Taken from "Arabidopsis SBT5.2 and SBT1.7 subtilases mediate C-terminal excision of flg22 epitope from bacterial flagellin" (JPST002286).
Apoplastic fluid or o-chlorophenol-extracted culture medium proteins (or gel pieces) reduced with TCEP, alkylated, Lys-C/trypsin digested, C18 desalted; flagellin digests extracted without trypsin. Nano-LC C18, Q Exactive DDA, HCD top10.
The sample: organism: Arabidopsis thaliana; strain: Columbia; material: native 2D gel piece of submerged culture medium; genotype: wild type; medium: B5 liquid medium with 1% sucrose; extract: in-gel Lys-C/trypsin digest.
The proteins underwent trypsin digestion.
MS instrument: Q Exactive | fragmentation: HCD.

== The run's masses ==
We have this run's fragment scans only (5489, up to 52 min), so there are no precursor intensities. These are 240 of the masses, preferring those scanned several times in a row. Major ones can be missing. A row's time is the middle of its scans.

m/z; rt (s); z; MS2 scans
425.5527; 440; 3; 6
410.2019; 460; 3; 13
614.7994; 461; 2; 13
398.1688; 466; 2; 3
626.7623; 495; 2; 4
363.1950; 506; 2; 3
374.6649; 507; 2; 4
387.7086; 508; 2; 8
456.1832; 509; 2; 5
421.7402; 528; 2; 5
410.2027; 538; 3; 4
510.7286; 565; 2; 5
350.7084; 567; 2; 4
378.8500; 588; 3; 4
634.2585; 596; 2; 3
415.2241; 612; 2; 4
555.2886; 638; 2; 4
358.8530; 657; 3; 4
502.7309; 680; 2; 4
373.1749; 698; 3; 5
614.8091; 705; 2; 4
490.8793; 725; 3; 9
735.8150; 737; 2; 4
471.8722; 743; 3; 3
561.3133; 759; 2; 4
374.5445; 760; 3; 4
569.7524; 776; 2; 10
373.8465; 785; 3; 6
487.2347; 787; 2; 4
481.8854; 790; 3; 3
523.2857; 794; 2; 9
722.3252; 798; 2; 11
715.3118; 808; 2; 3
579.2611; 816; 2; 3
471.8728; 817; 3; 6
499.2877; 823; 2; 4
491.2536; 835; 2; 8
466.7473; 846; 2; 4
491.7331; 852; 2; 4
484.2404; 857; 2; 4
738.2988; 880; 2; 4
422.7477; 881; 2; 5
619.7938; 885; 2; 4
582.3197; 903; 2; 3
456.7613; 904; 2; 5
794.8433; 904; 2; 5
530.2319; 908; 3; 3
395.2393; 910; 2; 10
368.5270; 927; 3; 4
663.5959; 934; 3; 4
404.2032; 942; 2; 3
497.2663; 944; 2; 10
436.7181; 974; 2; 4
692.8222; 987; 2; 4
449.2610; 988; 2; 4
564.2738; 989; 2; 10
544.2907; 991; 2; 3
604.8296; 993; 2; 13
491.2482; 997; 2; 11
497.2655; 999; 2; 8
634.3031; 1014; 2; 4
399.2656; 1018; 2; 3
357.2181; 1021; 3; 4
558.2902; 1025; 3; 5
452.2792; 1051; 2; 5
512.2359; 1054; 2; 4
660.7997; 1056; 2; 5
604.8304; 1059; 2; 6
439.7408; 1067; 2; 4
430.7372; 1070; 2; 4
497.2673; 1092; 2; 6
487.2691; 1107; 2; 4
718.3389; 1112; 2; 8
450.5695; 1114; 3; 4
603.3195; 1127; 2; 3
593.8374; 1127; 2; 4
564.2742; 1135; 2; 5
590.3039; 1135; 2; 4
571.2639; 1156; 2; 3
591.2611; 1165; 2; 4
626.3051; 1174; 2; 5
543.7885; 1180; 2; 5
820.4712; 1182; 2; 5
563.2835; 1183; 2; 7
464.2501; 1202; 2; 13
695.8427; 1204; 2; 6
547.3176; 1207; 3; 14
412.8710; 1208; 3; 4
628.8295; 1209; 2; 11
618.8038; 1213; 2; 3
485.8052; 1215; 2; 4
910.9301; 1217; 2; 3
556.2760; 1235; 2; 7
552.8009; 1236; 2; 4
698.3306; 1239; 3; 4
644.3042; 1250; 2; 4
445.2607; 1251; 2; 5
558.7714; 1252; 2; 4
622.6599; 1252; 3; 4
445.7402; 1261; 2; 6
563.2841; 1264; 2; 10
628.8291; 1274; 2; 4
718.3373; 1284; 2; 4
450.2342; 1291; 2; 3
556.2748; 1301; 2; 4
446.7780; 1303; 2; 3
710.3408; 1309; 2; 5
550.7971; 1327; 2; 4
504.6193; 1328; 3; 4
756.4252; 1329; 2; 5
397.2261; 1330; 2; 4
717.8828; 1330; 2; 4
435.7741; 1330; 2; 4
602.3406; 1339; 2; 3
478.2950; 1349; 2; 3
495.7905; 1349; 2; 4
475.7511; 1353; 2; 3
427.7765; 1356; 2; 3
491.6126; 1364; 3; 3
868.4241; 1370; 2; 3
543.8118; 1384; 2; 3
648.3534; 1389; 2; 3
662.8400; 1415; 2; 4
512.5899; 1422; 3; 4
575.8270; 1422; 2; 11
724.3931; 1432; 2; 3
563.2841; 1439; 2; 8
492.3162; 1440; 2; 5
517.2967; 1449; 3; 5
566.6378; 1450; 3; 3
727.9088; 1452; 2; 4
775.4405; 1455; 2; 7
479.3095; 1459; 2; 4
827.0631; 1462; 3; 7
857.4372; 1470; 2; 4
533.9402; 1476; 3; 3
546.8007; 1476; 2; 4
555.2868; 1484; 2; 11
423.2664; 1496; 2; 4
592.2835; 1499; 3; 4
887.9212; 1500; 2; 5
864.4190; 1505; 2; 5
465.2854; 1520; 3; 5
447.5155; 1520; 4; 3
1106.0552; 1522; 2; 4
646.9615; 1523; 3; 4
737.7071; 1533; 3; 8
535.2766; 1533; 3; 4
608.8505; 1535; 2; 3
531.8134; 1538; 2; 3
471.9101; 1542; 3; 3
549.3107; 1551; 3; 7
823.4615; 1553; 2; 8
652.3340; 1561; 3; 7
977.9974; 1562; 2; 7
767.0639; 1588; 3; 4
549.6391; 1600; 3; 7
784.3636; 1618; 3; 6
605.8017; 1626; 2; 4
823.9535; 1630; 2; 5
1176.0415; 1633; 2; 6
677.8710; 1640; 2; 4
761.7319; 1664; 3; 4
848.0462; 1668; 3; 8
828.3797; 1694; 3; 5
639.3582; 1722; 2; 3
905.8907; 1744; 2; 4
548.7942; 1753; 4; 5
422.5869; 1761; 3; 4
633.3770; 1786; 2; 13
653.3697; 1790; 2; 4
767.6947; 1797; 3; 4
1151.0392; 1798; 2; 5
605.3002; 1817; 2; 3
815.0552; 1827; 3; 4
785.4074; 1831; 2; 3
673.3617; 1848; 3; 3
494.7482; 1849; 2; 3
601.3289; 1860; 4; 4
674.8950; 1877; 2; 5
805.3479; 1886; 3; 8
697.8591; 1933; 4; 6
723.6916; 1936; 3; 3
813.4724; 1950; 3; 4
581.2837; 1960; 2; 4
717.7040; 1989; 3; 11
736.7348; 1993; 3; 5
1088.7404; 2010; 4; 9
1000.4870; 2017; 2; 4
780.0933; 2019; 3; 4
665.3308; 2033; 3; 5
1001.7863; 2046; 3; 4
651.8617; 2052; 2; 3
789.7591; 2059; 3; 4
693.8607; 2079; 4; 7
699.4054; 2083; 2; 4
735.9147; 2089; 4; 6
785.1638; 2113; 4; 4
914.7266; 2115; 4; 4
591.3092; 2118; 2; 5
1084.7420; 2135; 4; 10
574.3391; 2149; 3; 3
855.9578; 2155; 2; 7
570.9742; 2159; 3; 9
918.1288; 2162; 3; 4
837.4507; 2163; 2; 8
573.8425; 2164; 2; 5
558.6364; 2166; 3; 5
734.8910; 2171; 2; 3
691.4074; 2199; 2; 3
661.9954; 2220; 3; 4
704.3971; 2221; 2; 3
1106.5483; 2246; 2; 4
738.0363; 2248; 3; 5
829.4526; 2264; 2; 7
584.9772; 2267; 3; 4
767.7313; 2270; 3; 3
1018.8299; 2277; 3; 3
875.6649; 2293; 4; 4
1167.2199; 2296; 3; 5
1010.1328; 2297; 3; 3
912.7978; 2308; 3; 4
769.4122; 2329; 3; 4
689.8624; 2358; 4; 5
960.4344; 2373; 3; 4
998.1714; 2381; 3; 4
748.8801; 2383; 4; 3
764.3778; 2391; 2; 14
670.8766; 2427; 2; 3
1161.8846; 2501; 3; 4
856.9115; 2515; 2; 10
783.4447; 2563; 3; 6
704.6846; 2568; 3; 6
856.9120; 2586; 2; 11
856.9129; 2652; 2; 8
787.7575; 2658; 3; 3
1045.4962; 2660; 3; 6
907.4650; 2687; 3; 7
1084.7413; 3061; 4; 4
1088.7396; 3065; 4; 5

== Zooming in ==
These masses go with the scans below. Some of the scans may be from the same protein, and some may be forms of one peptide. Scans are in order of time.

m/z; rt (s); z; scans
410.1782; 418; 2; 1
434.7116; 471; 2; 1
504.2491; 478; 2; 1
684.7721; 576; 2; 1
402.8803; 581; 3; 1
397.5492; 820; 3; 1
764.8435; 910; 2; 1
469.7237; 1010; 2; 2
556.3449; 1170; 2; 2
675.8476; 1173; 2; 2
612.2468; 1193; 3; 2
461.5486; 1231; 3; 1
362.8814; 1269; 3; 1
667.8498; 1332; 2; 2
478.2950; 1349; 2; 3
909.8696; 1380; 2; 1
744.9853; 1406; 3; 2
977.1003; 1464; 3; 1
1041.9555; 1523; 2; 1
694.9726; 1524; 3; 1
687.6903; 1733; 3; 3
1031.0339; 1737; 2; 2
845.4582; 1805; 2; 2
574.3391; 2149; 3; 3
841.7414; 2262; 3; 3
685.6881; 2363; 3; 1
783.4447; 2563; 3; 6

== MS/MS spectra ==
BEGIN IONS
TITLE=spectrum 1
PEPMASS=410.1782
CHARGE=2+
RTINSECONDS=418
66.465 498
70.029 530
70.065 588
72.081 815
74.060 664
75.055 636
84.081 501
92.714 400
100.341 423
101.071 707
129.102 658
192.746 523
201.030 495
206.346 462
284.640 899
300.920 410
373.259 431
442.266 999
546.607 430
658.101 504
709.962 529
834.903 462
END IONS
ID: GC[+57.0215]C[+57.0215]PPTK
Posterior probability: 60%
Source protein: Ribonuclease T2 family protein (At1g14210, F4HUG9, Arabidopsis thaliana), if the peptide is right
Labelled peaks:
y4	442.266
T immonium	74.060
y1-H2O	129.102
P immonium	70.065
K-NH3 immonium	84.081

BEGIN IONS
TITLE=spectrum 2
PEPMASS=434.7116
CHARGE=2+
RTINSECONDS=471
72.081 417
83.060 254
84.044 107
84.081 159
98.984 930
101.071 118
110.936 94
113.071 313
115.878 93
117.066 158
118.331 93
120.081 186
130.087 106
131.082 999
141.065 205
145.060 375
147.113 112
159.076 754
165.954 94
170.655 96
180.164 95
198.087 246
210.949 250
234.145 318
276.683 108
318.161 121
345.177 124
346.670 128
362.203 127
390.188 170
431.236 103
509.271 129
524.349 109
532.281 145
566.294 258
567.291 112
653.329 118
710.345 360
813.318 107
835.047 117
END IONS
ID: ASGSGFQSK
Posterior probability: 99%
Source protein: Probable xyloglucan endotransglucosylase/hydrolase protein 23 (XTH23, Q38910, Arabidopsis thaliana)
Labelled peaks:
a2	131.082
b2	159.076
SG internal	145.060
y7	710.345
y2	234.145
y5	566.294
b3-H2O	198.087
b2-H2O	141.065
F immonium	120.081
y8-H2O^2	390.188
K-NH3 immonium	84.081
SG-CO internal	117.066
y4	509.271
y7-H2O^2	346.670
y3	362.203
y3-NH3	345.177
y6-H2O^2	318.161
y6	653.329
Q immonium	101.071
y1	147.113
Q-NH3 immonium	84.044
y1-NH3	130.087

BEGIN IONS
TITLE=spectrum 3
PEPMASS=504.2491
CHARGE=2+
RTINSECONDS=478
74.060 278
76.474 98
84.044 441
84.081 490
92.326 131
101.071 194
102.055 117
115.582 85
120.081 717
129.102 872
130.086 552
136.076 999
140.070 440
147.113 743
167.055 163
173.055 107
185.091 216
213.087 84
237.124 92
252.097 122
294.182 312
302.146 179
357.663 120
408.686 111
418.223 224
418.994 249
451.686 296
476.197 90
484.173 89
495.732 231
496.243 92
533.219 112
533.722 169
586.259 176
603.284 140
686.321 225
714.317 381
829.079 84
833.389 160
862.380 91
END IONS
ID: GDREQQFK
Posterior probability: 90%
Source protein: Probable xyloglucan endotransglucosylase/hydrolase protein 23 (XTH23, Q38910, Arabidopsis thaliana)
Labelled peaks:
y1-H2O	129.102
y1	147.113
F immonium	120.081
y1-NH3	130.086
K-NH3 immonium	84.081
E-H2O immonium	84.044
b6	714.317
y2	294.182
precursor-NH3^2	495.732
a6	686.321
y6^2	418.223
Q immonium	101.071
b5	586.259
b6^2	357.663
E immonium	102.055
b2	173.055

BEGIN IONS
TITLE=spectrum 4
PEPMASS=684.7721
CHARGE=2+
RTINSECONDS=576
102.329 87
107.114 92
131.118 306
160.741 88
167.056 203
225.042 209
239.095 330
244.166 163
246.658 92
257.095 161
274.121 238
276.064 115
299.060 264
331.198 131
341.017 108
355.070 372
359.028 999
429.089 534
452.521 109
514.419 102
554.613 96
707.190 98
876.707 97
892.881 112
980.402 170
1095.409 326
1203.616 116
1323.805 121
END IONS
ID: LC[+57.0215]DSASDC[+57.0215]ESPK
Posterior probability: 90%
Source protein: Aspartic proteinase-like protein 1 (At5g10080, Q9LX20, Arabidopsis thaliana)
Labelled peaks:
y10	1095.409
b2	274.121
y9	980.402
y2	244.166
y3	331.198

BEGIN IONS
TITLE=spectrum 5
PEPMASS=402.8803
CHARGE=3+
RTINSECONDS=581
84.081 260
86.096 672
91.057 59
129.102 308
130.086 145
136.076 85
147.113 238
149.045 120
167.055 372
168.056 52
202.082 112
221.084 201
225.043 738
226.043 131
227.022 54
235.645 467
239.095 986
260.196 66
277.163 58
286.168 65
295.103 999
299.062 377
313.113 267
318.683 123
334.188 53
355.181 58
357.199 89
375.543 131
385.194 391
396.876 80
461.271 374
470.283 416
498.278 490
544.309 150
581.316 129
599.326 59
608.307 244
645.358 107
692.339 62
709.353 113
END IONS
ID: GRGGGLTM[+15.9949]SNLK
Posterior probability: 99%
Source protein: Kunitz trypsin inhibitor 5 (KTI5, Q9LMU2, Arabidopsis thaliana)
Labelled peaks:
L/I immonium	86.096
b6	498.278
a6	470.283
b5	385.194
y4	461.271
y1-H2O	129.102
K-NH3 immonium	84.081
y5	608.307
y1	147.113
y5-CH4SO	544.309
y1-NH3	130.086
b7-H2O	581.316
y6	709.353
y6-CH4SO	645.358
a5	357.199
precursor-H2O^3	396.876
y2	260.196
b7	599.326
y6^2	355.181

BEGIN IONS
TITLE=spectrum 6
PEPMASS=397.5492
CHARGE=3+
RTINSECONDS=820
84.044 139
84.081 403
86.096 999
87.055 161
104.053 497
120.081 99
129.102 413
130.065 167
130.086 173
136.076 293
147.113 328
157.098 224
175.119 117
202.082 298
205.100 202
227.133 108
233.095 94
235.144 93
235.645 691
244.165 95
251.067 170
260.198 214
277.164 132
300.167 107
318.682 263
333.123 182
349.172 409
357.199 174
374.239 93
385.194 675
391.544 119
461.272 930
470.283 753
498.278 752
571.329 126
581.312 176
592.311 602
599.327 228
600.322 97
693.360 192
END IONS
Compared with scan 5, the neutral mass is about 15.99 Da lighter. Recurring here: scan 5's b5, b6, b7, y1, y2 and y4. Shifted by that mass: scan 5's y5 to 592.311, y6 to 693.360.
ID: GRGGGLTMSNLK
Posterior probability: 99%
Source protein: Kunitz trypsin inhibitor 5 (KTI5, Q9LMU2, Arabidopsis thaliana)
Labelled peaks:
L/I immonium	86.096
y4	461.272
a6	470.283
b6	498.278
b5	385.194
y5	592.311
M immonium	104.053
y1-H2O	129.102
K-NH3 immonium	84.081
y1	147.113
SN internal	202.082
b7	599.327
y2	260.198
TM-CO internal	205.100
y6	693.360
MSN internal	333.123
b7-H2O	581.312
a5	357.199
y1-NH3	130.086
N immonium	87.055
a7	571.329
precursor-H2O^3	391.544
b7^2	300.167
TM internal	233.095
y3	374.239

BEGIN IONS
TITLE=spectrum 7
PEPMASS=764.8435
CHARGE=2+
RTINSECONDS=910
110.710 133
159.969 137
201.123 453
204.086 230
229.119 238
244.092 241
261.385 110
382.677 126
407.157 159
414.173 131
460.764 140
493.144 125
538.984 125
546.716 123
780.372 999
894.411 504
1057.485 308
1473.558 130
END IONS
ID: DLNEYNPSSSSTSK
Posterior probability: 90%
Source protein: Aspartic proteinase-like protein 1 (At5g10080, Q9LX20, Arabidopsis thaliana)
Labelled peaks:
y8	780.372
y9	894.411
a2	201.123
y10	1057.485
NE internal	244.092
b2	229.119
NEY internal	407.157

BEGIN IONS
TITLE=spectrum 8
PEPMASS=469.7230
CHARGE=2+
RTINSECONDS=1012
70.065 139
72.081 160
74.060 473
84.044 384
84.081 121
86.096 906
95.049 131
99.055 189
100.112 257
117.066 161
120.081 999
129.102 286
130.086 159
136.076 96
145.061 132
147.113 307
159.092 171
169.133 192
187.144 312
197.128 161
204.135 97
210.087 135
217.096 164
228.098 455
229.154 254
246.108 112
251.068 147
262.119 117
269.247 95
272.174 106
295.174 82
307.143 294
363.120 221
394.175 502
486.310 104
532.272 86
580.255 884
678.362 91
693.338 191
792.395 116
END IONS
ID: GSTLWSC[+57.0215]K
Posterior probability: 99%
Source protein: Pectin lyase-like superfamily protein (A0MEE3, Arabidopsis thaliana)
Labelled peaks:
L/I immonium	86.096
y4	580.255
y3	394.175
T immonium	74.060
b3-H2O	228.098
y1	147.113
y2	307.143
y1-H2O	129.102
y5	693.338
W immonium	159.092
a2	117.066
y1-NH3	130.086
b2	145.061
K-NH3 immonium	84.081
b3	246.108

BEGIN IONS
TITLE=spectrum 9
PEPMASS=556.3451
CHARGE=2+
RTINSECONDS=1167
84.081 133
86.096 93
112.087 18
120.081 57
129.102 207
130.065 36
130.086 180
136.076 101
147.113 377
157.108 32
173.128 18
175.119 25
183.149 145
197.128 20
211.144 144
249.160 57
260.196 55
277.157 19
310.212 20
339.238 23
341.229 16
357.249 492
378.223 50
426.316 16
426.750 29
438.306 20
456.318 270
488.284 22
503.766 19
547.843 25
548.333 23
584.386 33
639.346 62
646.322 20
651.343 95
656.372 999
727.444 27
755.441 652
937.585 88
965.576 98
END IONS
ID: RLALSDVPLK
Posterior probability: 99%
Source protein: Kunitz trypsin inhibitor 5 (KTI5, Q9LMU2, Arabidopsis thaliana)
Labelled peaks:
b6	656.372
b7	755.441
y3	357.249
y1	147.113
y4	456.318
y1-H2O	129.102
y1-NH3	130.086
PL-CO internal	183.149
PL internal	211.144
K-NH3 immonium	84.081
b9	965.576
L/I immonium	86.096
a9	937.585
b6-NH3	639.346
y2	260.196
b7^2	378.223
b8^2	426.750
a7	727.444
y3-H2O	339.238
y4-H2O	438.306
VPL internal	310.212
VP internal	197.128
R-NH3 immonium	112.087
b3	341.229

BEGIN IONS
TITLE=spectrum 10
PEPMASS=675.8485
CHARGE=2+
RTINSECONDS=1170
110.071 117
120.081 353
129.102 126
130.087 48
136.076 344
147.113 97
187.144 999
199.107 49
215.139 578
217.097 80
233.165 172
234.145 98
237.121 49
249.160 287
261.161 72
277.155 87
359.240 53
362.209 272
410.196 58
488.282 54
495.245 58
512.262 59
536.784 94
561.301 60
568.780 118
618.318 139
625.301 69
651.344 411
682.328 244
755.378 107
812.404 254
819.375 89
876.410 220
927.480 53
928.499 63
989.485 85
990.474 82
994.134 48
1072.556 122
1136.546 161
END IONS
ID: TIFIGHGPM[+15.9949]FSK
Posterior probability: 99%
Source protein: Alkaline-phosphatase-like family protein (At4g29680, Q9SU83, Arabidopsis thaliana)
Labelled peaks:
a2	187.144
b2	215.139
F immonium	120.081
b3	362.209
y8-CH4SO	812.404
y6	682.328
y8	876.410
IF-CO internal	233.165
y10	1136.546
y1-H2O	129.102
y10-CH4SO	1072.556
y10^2	568.780
H immonium	110.071
y2	234.145
y1	147.113
y10-CH4SO^2	536.784
y7	819.375
y9	989.485
IF internal	261.161
y5	625.301
y5-CH4SO	561.301
y9^2	495.245
y7^2	410.196
y1-NH3	130.087

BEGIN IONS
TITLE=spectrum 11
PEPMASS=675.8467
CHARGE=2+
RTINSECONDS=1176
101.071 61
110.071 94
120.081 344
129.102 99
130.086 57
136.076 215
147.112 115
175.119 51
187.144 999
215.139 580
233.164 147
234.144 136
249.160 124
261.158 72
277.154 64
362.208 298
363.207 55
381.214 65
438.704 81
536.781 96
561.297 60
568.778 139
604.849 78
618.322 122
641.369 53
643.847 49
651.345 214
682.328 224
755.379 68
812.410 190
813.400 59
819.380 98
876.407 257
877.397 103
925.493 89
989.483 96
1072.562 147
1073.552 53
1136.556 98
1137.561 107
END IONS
The same precursor as scan 10 and at about the same time. The peaks in common include that scan's y1, y2, y6, y7, y8, y9, y10 and y10^2.
ID: TIFIGHGPM[+15.9949]FSK
Posterior probability: 99%
Source protein: Alkaline-phosphatase-like family protein (At4g29680, Q9SU83, Arabidopsis thaliana)
Labelled peaks:
a2	187.144
b2	215.139
F immonium	120.081
b3	362.208
y8	876.407
y6	682.328
y8-CH4SO	812.410
IF-CO internal	233.164
y10-CH4SO	1072.562
y10^2	568.778
y2	234.144
y6-CH4SO	618.322
y1	147.112
y10 iso1	1137.561
y1-H2O	129.102
y10	1136.556
y7	819.380
y9	989.483
y10-CH4SO^2	536.781
H immonium	110.071
y9-CH4SO	925.493
y8^2	438.704
IF internal	261.158
y7-CH4SO	755.379
y3	381.214
y1-NH3	130.086
y3-H2O	363.207
precursor-CH4SO^2	643.847

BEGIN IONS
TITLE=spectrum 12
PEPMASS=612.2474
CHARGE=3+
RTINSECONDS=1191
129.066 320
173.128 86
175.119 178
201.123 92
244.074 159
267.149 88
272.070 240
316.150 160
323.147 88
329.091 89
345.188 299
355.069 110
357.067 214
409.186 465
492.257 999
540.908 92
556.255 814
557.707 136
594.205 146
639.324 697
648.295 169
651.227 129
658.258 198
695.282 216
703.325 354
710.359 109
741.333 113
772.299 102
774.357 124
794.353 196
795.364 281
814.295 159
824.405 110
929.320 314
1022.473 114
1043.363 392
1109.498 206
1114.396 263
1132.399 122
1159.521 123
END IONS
ID: EC[+57.0215]GGAHGYDNAFFSM[+15.9949]R
Posterior probability: 90%
Source protein: Alkaline-phosphatase-like family protein (At4g29680, Q9SU83, Arabidopsis thaliana)
Labelled peaks:
y4-CH4SO	492.257
y4	556.255
y5-CH4SO	639.324
y3	409.186
b10-H2O	1043.363
y5	703.325
GA internal	129.066
b9-H2O	929.320
y3-CH4SO	345.188
b11-H2O	1114.396
b2-H2O	272.070
y1	175.119
b8-H2O	814.295
b6-H2O	594.205
b11-H2O^2	557.707
b7-H2O	651.227
y6	774.357
y10-CH4SO	1159.521
b11	1132.399
y7-CH4SO	824.405
y6-CH4SO	710.359
b3-H2O	329.091
GGAH internal	323.147
Probable co-eluting peptide: ISDLVC[+57.0215]QMEK/2 at m/z 611.79, with b2 201.123, b3 316.150, y5 695.282, y6 794.353, y9 1109.498

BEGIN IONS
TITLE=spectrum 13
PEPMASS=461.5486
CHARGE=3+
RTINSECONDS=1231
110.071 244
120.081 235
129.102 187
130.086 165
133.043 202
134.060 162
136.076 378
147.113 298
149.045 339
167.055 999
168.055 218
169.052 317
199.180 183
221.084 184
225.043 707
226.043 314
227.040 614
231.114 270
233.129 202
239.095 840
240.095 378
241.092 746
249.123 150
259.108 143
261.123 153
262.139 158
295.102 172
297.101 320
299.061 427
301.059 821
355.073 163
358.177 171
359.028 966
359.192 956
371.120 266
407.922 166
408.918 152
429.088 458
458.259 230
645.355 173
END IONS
ID: EFVEC[+57.0215]PYVPDK
Posterior probability: 90%
Source protein: Ribonuclease T2 family protein (At1g14210, F4HUG9, Arabidopsis thaliana)
Labelled peaks:
y3	359.192
Y immonium	136.076
y1	147.113
F immonium	120.081
y4	458.259
C(cam) immonium	133.043
y1-H2O	129.102
b3-H2O	358.177
y1-NH3	130.086
y2	262.139
a2	249.123
b2-H2O	259.108

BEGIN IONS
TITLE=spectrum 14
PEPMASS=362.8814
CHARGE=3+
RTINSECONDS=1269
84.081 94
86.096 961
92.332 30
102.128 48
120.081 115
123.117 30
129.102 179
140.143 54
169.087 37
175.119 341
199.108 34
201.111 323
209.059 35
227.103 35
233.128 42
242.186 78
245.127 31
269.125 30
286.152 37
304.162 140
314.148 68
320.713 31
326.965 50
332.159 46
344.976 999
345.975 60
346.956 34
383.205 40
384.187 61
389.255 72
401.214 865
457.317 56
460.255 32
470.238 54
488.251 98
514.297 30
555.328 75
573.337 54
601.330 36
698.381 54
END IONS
ID: IKFPSLPER
Posterior probability: 99%
Source protein: Ribonuclease T2 family protein (At1g14210, F4HUG9, Arabidopsis thaliana)
Labelled peaks:
L/I immonium	86.096
y3	401.214
y1	175.119
y3^2	201.111
y2	304.162
F immonium	120.081
K-NH3 immonium	84.081
b2	242.186
b5-H2O	555.328
b3	389.255
FPS-H2O internal	314.148
y3-NH3	384.187
y6	698.381
b5	573.337
FPS internal	332.159
y3-H2O	383.205
y2-H2O	286.152
y5	601.330
PE internal	227.103
PE-CO internal	199.108
KFPS internal	460.255
FP internal	245.127
y4	514.297

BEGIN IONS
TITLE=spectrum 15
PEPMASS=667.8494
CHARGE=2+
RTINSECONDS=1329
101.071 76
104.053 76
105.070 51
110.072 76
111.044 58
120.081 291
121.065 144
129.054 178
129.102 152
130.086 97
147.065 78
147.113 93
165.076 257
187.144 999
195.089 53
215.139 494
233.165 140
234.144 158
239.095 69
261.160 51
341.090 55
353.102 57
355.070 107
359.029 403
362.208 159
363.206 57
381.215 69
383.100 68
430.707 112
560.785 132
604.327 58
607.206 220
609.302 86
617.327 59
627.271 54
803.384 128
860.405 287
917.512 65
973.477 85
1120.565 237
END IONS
Relative to scan 11, this peptide measures about 15.99 Da lighter. Shared peaks include that scan's b2, b3, y1, y2 and y3. Shifted by that mass, divided by the ion's charge: that scan's y7 to 803.384, y8 to 860.405, y8^2 to 430.707, y9 to 973.477, y10 to 1120.565.
ID: TIFIGHGPMFSK
Posterior probability: 99%
Source protein: Alkaline-phosphatase-like family protein (At4g29680, Q9SU83, Arabidopsis thaliana)
Labelled peaks:
a2	187.144
b2	215.139
F immonium	120.081
y8	860.405
y10	1120.565
b3	362.208
y2	234.144
y1-H2O	129.102
IF-CO internal	233.165
y10^2	560.785
y7	803.384
y8^2	430.707
y1-NH3	130.086
y1	147.113
y5	609.302
y9	973.477
M immonium	104.053
H immonium	110.072
y3	381.215
y11^2	617.327
y3-H2O	363.206
GH internal	195.089
IF internal	261.160

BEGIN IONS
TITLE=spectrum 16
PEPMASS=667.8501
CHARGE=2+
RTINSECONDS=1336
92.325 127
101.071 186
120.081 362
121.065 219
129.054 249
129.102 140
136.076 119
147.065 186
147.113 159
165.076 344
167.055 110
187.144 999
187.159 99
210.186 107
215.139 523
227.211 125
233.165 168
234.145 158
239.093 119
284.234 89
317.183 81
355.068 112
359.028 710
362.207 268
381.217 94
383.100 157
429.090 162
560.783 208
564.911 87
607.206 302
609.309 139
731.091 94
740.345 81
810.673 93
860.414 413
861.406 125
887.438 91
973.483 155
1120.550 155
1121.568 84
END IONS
The same precursor as scan 15 and at about the same time. The peaks in common include that scan's y1, y2, y3, y5, y8, y9, y10 and y10^2.
ID: TIFIGHGPMFSK
Posterior probability: 99%
Source protein: Alkaline-phosphatase-like family protein (At4g29680, Q9SU83, Arabidopsis thaliana)
Labelled peaks:
a2	187.144
b2	215.139
y8	860.414
F immonium	120.081
b3	362.207
y10^2	560.783
y1	147.113
y2	234.145
y10	1120.550
y9	973.483
y1-H2O	129.102
y5	609.309
y3	381.217

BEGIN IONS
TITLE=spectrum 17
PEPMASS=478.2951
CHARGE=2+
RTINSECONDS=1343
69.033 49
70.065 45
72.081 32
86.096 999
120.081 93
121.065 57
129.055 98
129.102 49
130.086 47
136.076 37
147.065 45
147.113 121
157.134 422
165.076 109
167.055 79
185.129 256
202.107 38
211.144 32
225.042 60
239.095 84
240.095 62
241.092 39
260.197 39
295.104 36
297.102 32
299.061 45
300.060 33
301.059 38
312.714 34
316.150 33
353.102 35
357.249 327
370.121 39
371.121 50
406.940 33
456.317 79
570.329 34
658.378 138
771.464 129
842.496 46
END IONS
Against scan 9, this peptide measures about 156.10 Da lighter. The peaks in common include scan 9's y1, y2, y3 and y4. Shifted by that mass: that scan's b3 to 185.129 (b2 here).
ID: LALSDVPLK
Posterior probability: 99%
Source protein: Kunitz trypsin inhibitor 5 (KTI5, Q9LMU2, Arabidopsis thaliana)
Labelled peaks:
L/I immonium	86.096
a2	157.134
y3	357.249
b2	185.129
y6	658.378
y7	771.464
y1	147.113
y4	456.317
y1-H2O	129.102
y1-NH3	130.086
y8	842.496
P immonium	70.065
y2	260.197
LSD internal	316.150
V immonium	72.081
PL internal	211.144

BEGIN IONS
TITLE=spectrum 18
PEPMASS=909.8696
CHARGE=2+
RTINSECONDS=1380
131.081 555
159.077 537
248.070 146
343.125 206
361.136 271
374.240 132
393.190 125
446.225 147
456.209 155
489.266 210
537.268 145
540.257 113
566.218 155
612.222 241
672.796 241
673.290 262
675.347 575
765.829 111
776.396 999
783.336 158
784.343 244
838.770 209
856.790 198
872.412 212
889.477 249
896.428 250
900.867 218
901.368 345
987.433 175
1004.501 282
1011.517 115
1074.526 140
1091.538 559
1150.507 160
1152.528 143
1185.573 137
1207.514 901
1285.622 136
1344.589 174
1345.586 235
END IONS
ID: EC[+57.0215]GGAHGYDNAFFSMR
Posterior probability: 90%
Source protein: Alkaline-phosphatase-like family protein (At4g29680, Q9SU83, Arabidopsis thaliana)
Labelled peaks:
y10	1207.514
precursor-NH3^2	901.368
y11^2	672.796
b6	612.222
y11 iso1	1345.586
precursor-H2O^2	900.867
y7	872.412
y8	987.433
y11	1344.589
y9	1150.507
y3	393.190
y4	540.257

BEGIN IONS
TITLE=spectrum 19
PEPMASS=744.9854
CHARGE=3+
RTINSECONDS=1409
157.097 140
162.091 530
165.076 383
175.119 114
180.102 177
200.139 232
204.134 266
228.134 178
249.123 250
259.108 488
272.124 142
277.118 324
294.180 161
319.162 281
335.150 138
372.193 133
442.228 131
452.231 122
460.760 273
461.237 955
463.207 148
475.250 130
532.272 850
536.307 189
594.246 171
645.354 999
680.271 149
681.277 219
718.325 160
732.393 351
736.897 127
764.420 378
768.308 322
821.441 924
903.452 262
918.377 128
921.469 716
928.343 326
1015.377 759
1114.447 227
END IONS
ID: NLYC[+57.0215]EPASLAVSC[+57.0215]SSMQC[+57.0215]R
Posterior probability: 99%
Source protein: LysM domain-containing GPI-anchored protein 1 (LYM1, Q93ZH0, Arabidopsis thaliana)
Labelled peaks:
y8	1015.377
y7	928.343
y6	768.308
a2	200.139
y9	1114.447
y5	681.277
b2	228.134
y4	594.246
b5	680.271
y3	463.207
y2	335.150
b8-NH3	918.377
y1	175.119

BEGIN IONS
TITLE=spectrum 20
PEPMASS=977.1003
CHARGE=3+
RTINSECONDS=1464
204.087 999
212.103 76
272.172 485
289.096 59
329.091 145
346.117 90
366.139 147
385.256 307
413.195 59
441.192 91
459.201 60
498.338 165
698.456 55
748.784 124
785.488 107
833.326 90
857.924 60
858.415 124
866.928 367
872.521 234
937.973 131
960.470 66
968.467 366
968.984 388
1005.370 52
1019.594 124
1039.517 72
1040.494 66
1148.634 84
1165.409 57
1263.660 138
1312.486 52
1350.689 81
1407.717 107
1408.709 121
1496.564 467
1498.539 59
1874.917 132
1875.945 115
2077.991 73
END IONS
ID: AAPNN[+1054.3700]GSDEFSSSILLPR
Posterior probability: 90%
Source protein: Alkaline-phosphatase-like family protein (At4g29680, Q9SU83, Arabidopsis thaliana)
Labelled peaks:
HexNAc	204.087
y2	272.172
y16^2	866.928
y3	385.256
y8	872.521
y4	498.338
HexHexNAc	366.139
y11	1263.660
Y0	1874.917
Y0^2	937.973
y9	1019.594
y16-NH3^2	858.415
y13 iso1	1408.709
y7	785.488
y13	1407.717
y10	1148.634
y12	1350.689
PN internal	212.103
Y1	2077.991
y16-H2O^2	857.924
y6	698.456

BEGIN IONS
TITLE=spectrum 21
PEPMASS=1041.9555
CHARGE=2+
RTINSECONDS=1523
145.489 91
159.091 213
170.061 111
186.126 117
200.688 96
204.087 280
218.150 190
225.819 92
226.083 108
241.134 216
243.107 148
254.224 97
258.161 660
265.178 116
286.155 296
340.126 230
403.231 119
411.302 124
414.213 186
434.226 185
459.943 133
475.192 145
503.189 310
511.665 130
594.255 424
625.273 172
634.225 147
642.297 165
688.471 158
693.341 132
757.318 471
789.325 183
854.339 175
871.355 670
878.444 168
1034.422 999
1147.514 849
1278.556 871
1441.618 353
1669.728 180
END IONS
ID: WVQNNYMIYNYC[+57.0215]TDAK
Posterior probability: 99%
Source protein: Probable xyloglucan endotransglucosylase/hydrolase protein 23 (XTH23, Q38910, Arabidopsis thaliana)
Labelled peaks:
y8	1034.422
y10	1278.556
y9	1147.514
y7	871.355
a2	258.161
y6	757.318
y5	594.255
y11	1441.618
b2	286.155
W immonium	159.091
y2	218.150
b3	414.213
y4	434.226
y13	1669.728
y7-NH3	854.339
b5-NH3	625.273
b5	642.297
QN internal	243.107

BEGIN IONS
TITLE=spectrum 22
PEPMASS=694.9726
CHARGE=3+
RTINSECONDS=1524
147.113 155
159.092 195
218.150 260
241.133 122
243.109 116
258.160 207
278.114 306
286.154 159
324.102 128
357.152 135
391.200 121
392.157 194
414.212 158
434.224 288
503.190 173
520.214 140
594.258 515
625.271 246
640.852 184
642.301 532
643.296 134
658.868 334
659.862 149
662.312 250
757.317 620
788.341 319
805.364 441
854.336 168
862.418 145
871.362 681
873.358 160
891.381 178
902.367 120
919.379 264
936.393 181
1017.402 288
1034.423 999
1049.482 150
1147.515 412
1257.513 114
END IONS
Same neutral mass as scan 21, in a different charge state and at about the same time. Recurring here: scan 21's b5, y2, y4, y5, y6, y7, y8 and y9.
ID: WVQNNYMIYNYC[+57.0215]TDAK
Posterior probability: 99%
Source protein: Probable xyloglucan endotransglucosylase/hydrolase protein 23 (XTH23, Q38910, Arabidopsis thaliana)
Labelled peaks:
y8	1034.423
y7	871.362
y6	757.317
b5	642.301
y5	594.258
b6	805.364
y9	1147.515
b6-NH3	788.341
NY internal	278.114
y8-NH3	1017.402
y4	434.224
b7-NH3	919.379
y2	218.150
b5-NH3	625.271
a2	258.160
W immonium	159.092
NNY internal	392.157
b7	936.393
y7-NH3	854.336
b2	286.154
b3	414.212
y1	147.113
b8	1049.482
QNNY internal	520.214
QNN internal	357.152
YC[+57.0215] internal	324.102
IYN internal	391.200
QN internal	243.109

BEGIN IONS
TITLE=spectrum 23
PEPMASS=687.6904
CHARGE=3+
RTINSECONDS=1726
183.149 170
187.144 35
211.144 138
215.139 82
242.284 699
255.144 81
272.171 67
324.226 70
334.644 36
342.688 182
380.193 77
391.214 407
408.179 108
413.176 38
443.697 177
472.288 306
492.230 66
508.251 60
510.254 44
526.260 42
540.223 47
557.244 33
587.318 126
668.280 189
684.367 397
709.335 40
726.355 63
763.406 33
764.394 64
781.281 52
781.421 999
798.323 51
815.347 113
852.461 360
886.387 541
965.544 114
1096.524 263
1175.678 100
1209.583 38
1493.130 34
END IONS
ID: C[+57.0215]PGPQQFAPLLAPPDTVPR
Posterior probability: 99%
Source protein: LysM domain-containing GPI-anchored protein 1 (LYM1, Q93ZH0, Arabidopsis thaliana)
Labelled peaks:
y7	781.421
b8	886.387
y7^2	391.214
y6	684.367
y8	852.461
y4	472.288
b10	1096.524
b6	668.280
y6^2	342.688
PL-CO internal	183.149
PL internal	211.144
y5	587.318
y9	965.544
b7	815.347
y11	1175.678
y2-NH3	255.144
PGPQ internal	380.193
PLL internal	324.226
y2	272.171
y7-NH3	764.394
PGPQQ internal	508.251
b7-NH3	798.323
b5	540.223
PPDTV internal	510.254
y7-H2O	763.406

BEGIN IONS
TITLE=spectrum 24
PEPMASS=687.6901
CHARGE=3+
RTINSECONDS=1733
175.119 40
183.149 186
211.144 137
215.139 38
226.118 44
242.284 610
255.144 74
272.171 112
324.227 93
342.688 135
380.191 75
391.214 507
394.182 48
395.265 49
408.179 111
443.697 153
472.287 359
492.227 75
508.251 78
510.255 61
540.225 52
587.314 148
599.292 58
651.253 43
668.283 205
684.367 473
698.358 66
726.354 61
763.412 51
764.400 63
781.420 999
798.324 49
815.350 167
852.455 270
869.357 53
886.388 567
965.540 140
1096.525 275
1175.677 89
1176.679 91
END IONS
The same precursor as scan 23 and at about the same time. Shared peaks include that scan's y5, y6, y6^2, y7, y7^2, y8, y9 and y11.
ID: C[+57.0215]PGPQQFAPLLAPPDTVPR
Posterior probability: 99%
Source protein: LysM domain-containing GPI-anchored protein 1 (LYM1, Q93ZH0, Arabidopsis thaliana)
Labelled peaks:
y7	781.420
b8	886.388
y7^2	391.214
y6	684.367
y4	472.287
b10	1096.525
y8	852.455
b6	668.283
PL-CO internal	183.149
b7	815.350
y5	587.314
y9	965.540
PL internal	211.144
y6^2	342.688
y2	272.171
PLL internal	324.227
y11 iso1	1176.679
y11	1175.677
PGPQQ internal	508.251
PGPQ internal	380.191
y2-NH3	255.144
y7-NH3	764.400
PPDTV internal	510.255
b8-NH3	869.357
b5	540.225
y7-H2O	763.412
b7-NH3	798.324
APLL internal	395.265
PQ internal	226.118
b6-NH3	651.253
y1	175.119

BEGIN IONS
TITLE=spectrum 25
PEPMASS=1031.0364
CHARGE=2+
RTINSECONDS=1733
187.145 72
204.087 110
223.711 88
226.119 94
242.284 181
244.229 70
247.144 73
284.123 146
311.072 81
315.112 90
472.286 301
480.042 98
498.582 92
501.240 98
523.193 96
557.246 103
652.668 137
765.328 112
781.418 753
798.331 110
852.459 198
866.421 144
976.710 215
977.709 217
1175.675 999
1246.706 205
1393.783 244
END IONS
Same neutral mass as scan 23, at another charge and at about the same time. The peaks in common include scan 23's y4, y7, y8 and y11.
ID: C[+57.0215]PGPQQFAPLLAPPDTVPR
Posterior probability: 90%
Source protein: LysM domain-containing GPI-anchored protein 1 (LYM1, Q93ZH0, Arabidopsis thaliana)
Labelled peaks:
y11	1175.675
y7	781.418
y4	472.286
y13	1393.783
y12	1246.706
y8	852.459
b5-NH3	523.193
PQ internal	226.119
b3	315.112

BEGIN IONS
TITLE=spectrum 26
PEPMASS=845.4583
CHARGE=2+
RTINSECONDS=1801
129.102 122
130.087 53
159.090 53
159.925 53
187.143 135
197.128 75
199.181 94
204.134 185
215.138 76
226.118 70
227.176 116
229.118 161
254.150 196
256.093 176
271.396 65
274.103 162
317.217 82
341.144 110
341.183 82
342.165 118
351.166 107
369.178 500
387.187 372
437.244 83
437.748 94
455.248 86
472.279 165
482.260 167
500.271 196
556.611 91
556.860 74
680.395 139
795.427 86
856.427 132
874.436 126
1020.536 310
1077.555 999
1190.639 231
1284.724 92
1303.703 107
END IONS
ID: IDGTLIGPQDYSLLGK
Posterior probability: 99%
Source protein: Pectin lyase-like superfamily protein (A0MEE3, Arabidopsis thaliana)
Labelled peaks:
y10	1077.555
b4-H2O	369.178
b4	387.187
y9	1020.536
y11	1190.639
b5	500.271
y2	204.134
DGT-H2O internal	256.093
b5-H2O	482.260
a5	472.279
DGT internal	274.103
b2	229.118
y6	680.395
TL-CO internal	187.143
y1-H2O	129.102
LI internal	227.176
PQD internal	341.144
LI-CO internal	199.181
y7	795.427
y3	317.217
TL internal	215.138
TL-H2O internal	197.128
PQ internal	226.118
y1-NH3	130.087

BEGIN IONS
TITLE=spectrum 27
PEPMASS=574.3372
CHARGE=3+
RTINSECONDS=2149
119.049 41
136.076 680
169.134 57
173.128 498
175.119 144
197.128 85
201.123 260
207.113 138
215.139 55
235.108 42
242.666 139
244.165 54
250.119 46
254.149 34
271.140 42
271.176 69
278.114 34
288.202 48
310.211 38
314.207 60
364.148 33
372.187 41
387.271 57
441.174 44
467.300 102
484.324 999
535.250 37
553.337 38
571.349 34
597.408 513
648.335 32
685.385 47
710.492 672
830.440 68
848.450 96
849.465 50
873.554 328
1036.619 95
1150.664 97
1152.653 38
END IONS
ID: SLLTGVNYYILPVIR
Posterior probability: 99%
Source protein: Kunitz trypsin inhibitor 5 (KTI5, Q9LMU2, Arabidopsis thaliana)
Labelled peaks:
y4	484.324
Y immonium	136.076
y6	710.492
y5	597.408
a2	173.128
y7	873.554
b2	201.123
y1	175.119
y4^2	242.666
y4-NH3	467.300
y9	1150.664
b8	848.450
y8	1036.619
PV internal	197.128
y2-NH3	271.176
b8-H2O	830.440
b3	314.207
PV-CO internal	169.134
y3	387.271
LT internal	215.139
y2	288.202
b7	685.385
NY-CO internal	250.119
NYY internal	441.174
GVN internal	271.140
TGVN internal	372.187
LPV internal	310.211
b6-H2O	553.337
NY internal	278.114
b6	571.349

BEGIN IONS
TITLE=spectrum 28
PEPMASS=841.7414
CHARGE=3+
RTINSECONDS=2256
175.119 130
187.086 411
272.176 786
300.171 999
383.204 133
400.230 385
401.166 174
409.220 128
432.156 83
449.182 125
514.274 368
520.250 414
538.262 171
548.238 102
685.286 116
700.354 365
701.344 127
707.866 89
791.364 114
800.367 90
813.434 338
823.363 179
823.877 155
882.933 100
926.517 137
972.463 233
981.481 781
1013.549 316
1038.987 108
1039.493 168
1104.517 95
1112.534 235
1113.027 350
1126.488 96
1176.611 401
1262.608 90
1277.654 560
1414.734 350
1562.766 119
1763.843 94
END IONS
ID: LWFDPTSDFHTYSILWNPQR
Posterior probability: 99%
Source protein: Probable xyloglucan endotransglucosylase/hydrolase protein 23 (XTH23, Q38910, Arabidopsis thaliana)
Labelled peaks:
b2	300.171
a2	272.176
y16^2	981.481
y10	1277.654
y9	1176.611
y3	400.230
y4	514.274
y5	700.354
y18^2 iso1	1113.027
y11	1414.734
y6	813.434
y8	1013.549
y18^2	1112.534
y16-H2O^2	972.463
DPTS internal	401.166
y17^2 iso1	1039.493
y7	926.517
y3-NH3	383.204
y1	175.119
WFD internal	449.182
y17^2	1038.987
PTSDF internal	548.238
y14	1763.843
y11^2	707.866

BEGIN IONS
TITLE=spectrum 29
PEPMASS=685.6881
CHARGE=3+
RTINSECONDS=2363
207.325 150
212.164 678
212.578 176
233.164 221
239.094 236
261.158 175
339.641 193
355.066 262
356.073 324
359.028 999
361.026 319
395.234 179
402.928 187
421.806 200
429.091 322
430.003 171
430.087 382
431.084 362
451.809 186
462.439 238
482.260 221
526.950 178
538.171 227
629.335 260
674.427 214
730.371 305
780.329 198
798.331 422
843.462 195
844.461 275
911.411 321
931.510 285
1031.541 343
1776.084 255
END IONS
ID: IFGYDSDIITSITFSTFK
Posterior probability: 90%
Source protein: Jacalin-related lectin 32 (JAL32, O04312, Arabidopsis thaliana)
Labelled peaks:
b7	798.331
y9	1031.541
b8	911.411
y6	730.371
y5	629.335
a2	233.164
y4	482.260
b7-H2O	780.329
y7	843.462
y3	395.234
b2	261.158

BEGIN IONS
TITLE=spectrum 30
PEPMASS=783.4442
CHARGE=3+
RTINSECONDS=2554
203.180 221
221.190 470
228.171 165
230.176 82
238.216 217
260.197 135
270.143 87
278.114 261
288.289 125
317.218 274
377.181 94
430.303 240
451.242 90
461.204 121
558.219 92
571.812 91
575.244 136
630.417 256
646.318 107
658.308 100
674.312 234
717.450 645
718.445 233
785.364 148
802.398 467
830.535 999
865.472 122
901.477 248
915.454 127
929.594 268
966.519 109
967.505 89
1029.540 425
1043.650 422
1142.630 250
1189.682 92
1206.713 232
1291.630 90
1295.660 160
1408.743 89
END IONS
ID: KVPSFENVQIYNVISSILGLK
Posterior probability: 99%
Source protein: Alkaline-phosphatase-like family protein (At4g29680, Q9SU83, Arabidopsis thaliana)
Labelled peaks:
y8	830.535
y7	717.450
b9	1029.540
y10	1043.650
y3	317.218
y9	929.594
YN internal	278.114
y6	630.417
b10	1142.630
b8	901.477
y4	430.303
PSFENV internal	674.312
y11	1206.713
b2	228.171
PSFEN internal	575.244
y2	260.197
PSFE internal	461.204
YNV internal	377.181
y11-NH3	1189.682
b10^2	571.812
b8^2	451.242

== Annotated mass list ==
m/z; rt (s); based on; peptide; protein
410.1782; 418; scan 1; GC[+57.0215]C[+57.0215]PPTK (uncertain); Ribonuclease T2 family protein (F4HUG9), if the peptide is right
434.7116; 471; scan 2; ASGSGFQSK; XTH23
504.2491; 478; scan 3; GDREQQFK; XTH23
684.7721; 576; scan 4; LC[+57.0215]DSASDC[+57.0215]ESPK; At5g10080
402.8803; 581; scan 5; GRGGGLTM[+15.9949]SNLK; KTI5
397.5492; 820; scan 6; GRGGGLTMSNLK; KTI5
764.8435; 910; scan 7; DLNEYNPSSSSTSK; At5g10080
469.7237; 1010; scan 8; GSTLWSC[+57.0215]K; Pectin lyase-like superfamily protein (A0MEE3)
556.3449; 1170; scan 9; RLALSDVPLK; KTI5
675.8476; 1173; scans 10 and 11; TIFIGHGPM[+15.9949]FSK; Alkaline-phosphatase-like family protein (Q9SU83)
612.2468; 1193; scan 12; EC[+57.0215]GGAHGYDNAFFSM[+15.9949]R; Alkaline-phosphatase-like family protein (Q9SU83)
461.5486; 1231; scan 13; EFVEC[+57.0215]PYVPDK; Ribonuclease T2 family protein (F4HUG9)
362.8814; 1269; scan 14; IKFPSLPER; Ribonuclease T2 family protein (F4HUG9)
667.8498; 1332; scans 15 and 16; TIFIGHGPMFSK; Alkaline-phosphatase-like family protein (Q9SU83)
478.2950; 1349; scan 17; LALSDVPLK; KTI5
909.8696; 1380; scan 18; EC[+57.0215]GGAHGYDNAFFSMR; Alkaline-phosphatase-like family protein (Q9SU83)
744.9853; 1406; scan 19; NLYC[+57.0215]EPASLAVSC[+57.0215]SSMQC[+57.0215]R; LYM1
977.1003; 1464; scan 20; AAPNN[+1054.3700]GSDEFSSSILLPR; Alkaline-phosphatase-like family protein (Q9SU83)
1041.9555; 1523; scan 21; WVQNNYMIYNYC[+57.0215]TDAK; XTH23
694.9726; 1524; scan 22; WVQNNYMIYNYC[+57.0215]TDAK; XTH23
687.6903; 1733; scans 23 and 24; C[+57.0215]PGPQQFAPLLAPPDTVPR; LYM1
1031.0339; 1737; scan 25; C[+57.0215]PGPQQFAPLLAPPDTVPR; LYM1
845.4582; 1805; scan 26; IDGTLIGPQDYSLLGK; Pectin lyase-like superfamily protein (A0MEE3)
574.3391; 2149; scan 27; SLLTGVNYYILPVIR; KTI5
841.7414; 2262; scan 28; LWFDPTSDFHTYSILWNPQR; XTH23
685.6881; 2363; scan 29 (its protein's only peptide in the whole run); IFGYDSDIITSITFSTFK; JAL32 (rests on one peptide)
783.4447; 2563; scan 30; KVPSFENVQIYNVISSILGLK; Alkaline-phosphatase-like family protein (Q9SU83)

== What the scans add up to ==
- Scans 2, 3, 21, 22 and 28: 4 peptides of Probable xyloglucan endotransglucosylase/hydrolase protein 23 (XTH23, Q38910, Arabidopsis thaliana). These scans cover residues 55-63, 126-153 and 258-273 of its 286 residues.
- Scans 4 and 7: 2 peptides of Aspartic proteinase-like protein 1 (At5g10080, Q9LX20, Arabidopsis thaliana). These scans cover residues 148-161 and 169-180 of its 528 residues.
- Scans 5, 6, 9, 17 and 27: 4 peptides of Kunitz trypsin inhibitor 5 (KTI5, Q9LMU2, Arabidopsis thaliana). These scans cover residues 36-62 and 180-189 of its 196 residues.
- Scans 8 and 26: 2 peptides of Pectin lyase-like superfamily protein (A0MEE3, Arabidopsis thaliana). These scans cover residues 95-110 and 134-141 of its 398 residues.
- Scans 10, 11, 12, 15, 16, 18, 20 and 30: 4 peptides of Alkaline-phosphatase-like family protein (At4g29680, Q9SU83, Arabidopsis thaliana). These scans cover residues 427-454 and 457-495 of its 496 residues.
- Scans 13 and 14: 2 peptides of Ribonuclease T2 family protein (At1g14210, F4HUG9, Arabidopsis thaliana). These scans cover residues 207-217 and 223-231 of its 247 residues. Scan 1 may belong here too.
- Scans 19, 23, 24 and 25: 2 peptides of LysM domain-containing GPI-anchored protein 1 (LYM1, Q93ZH0, Arabidopsis thaliana). These scans cover residues 262-280 and 325-343 of its 416 residues.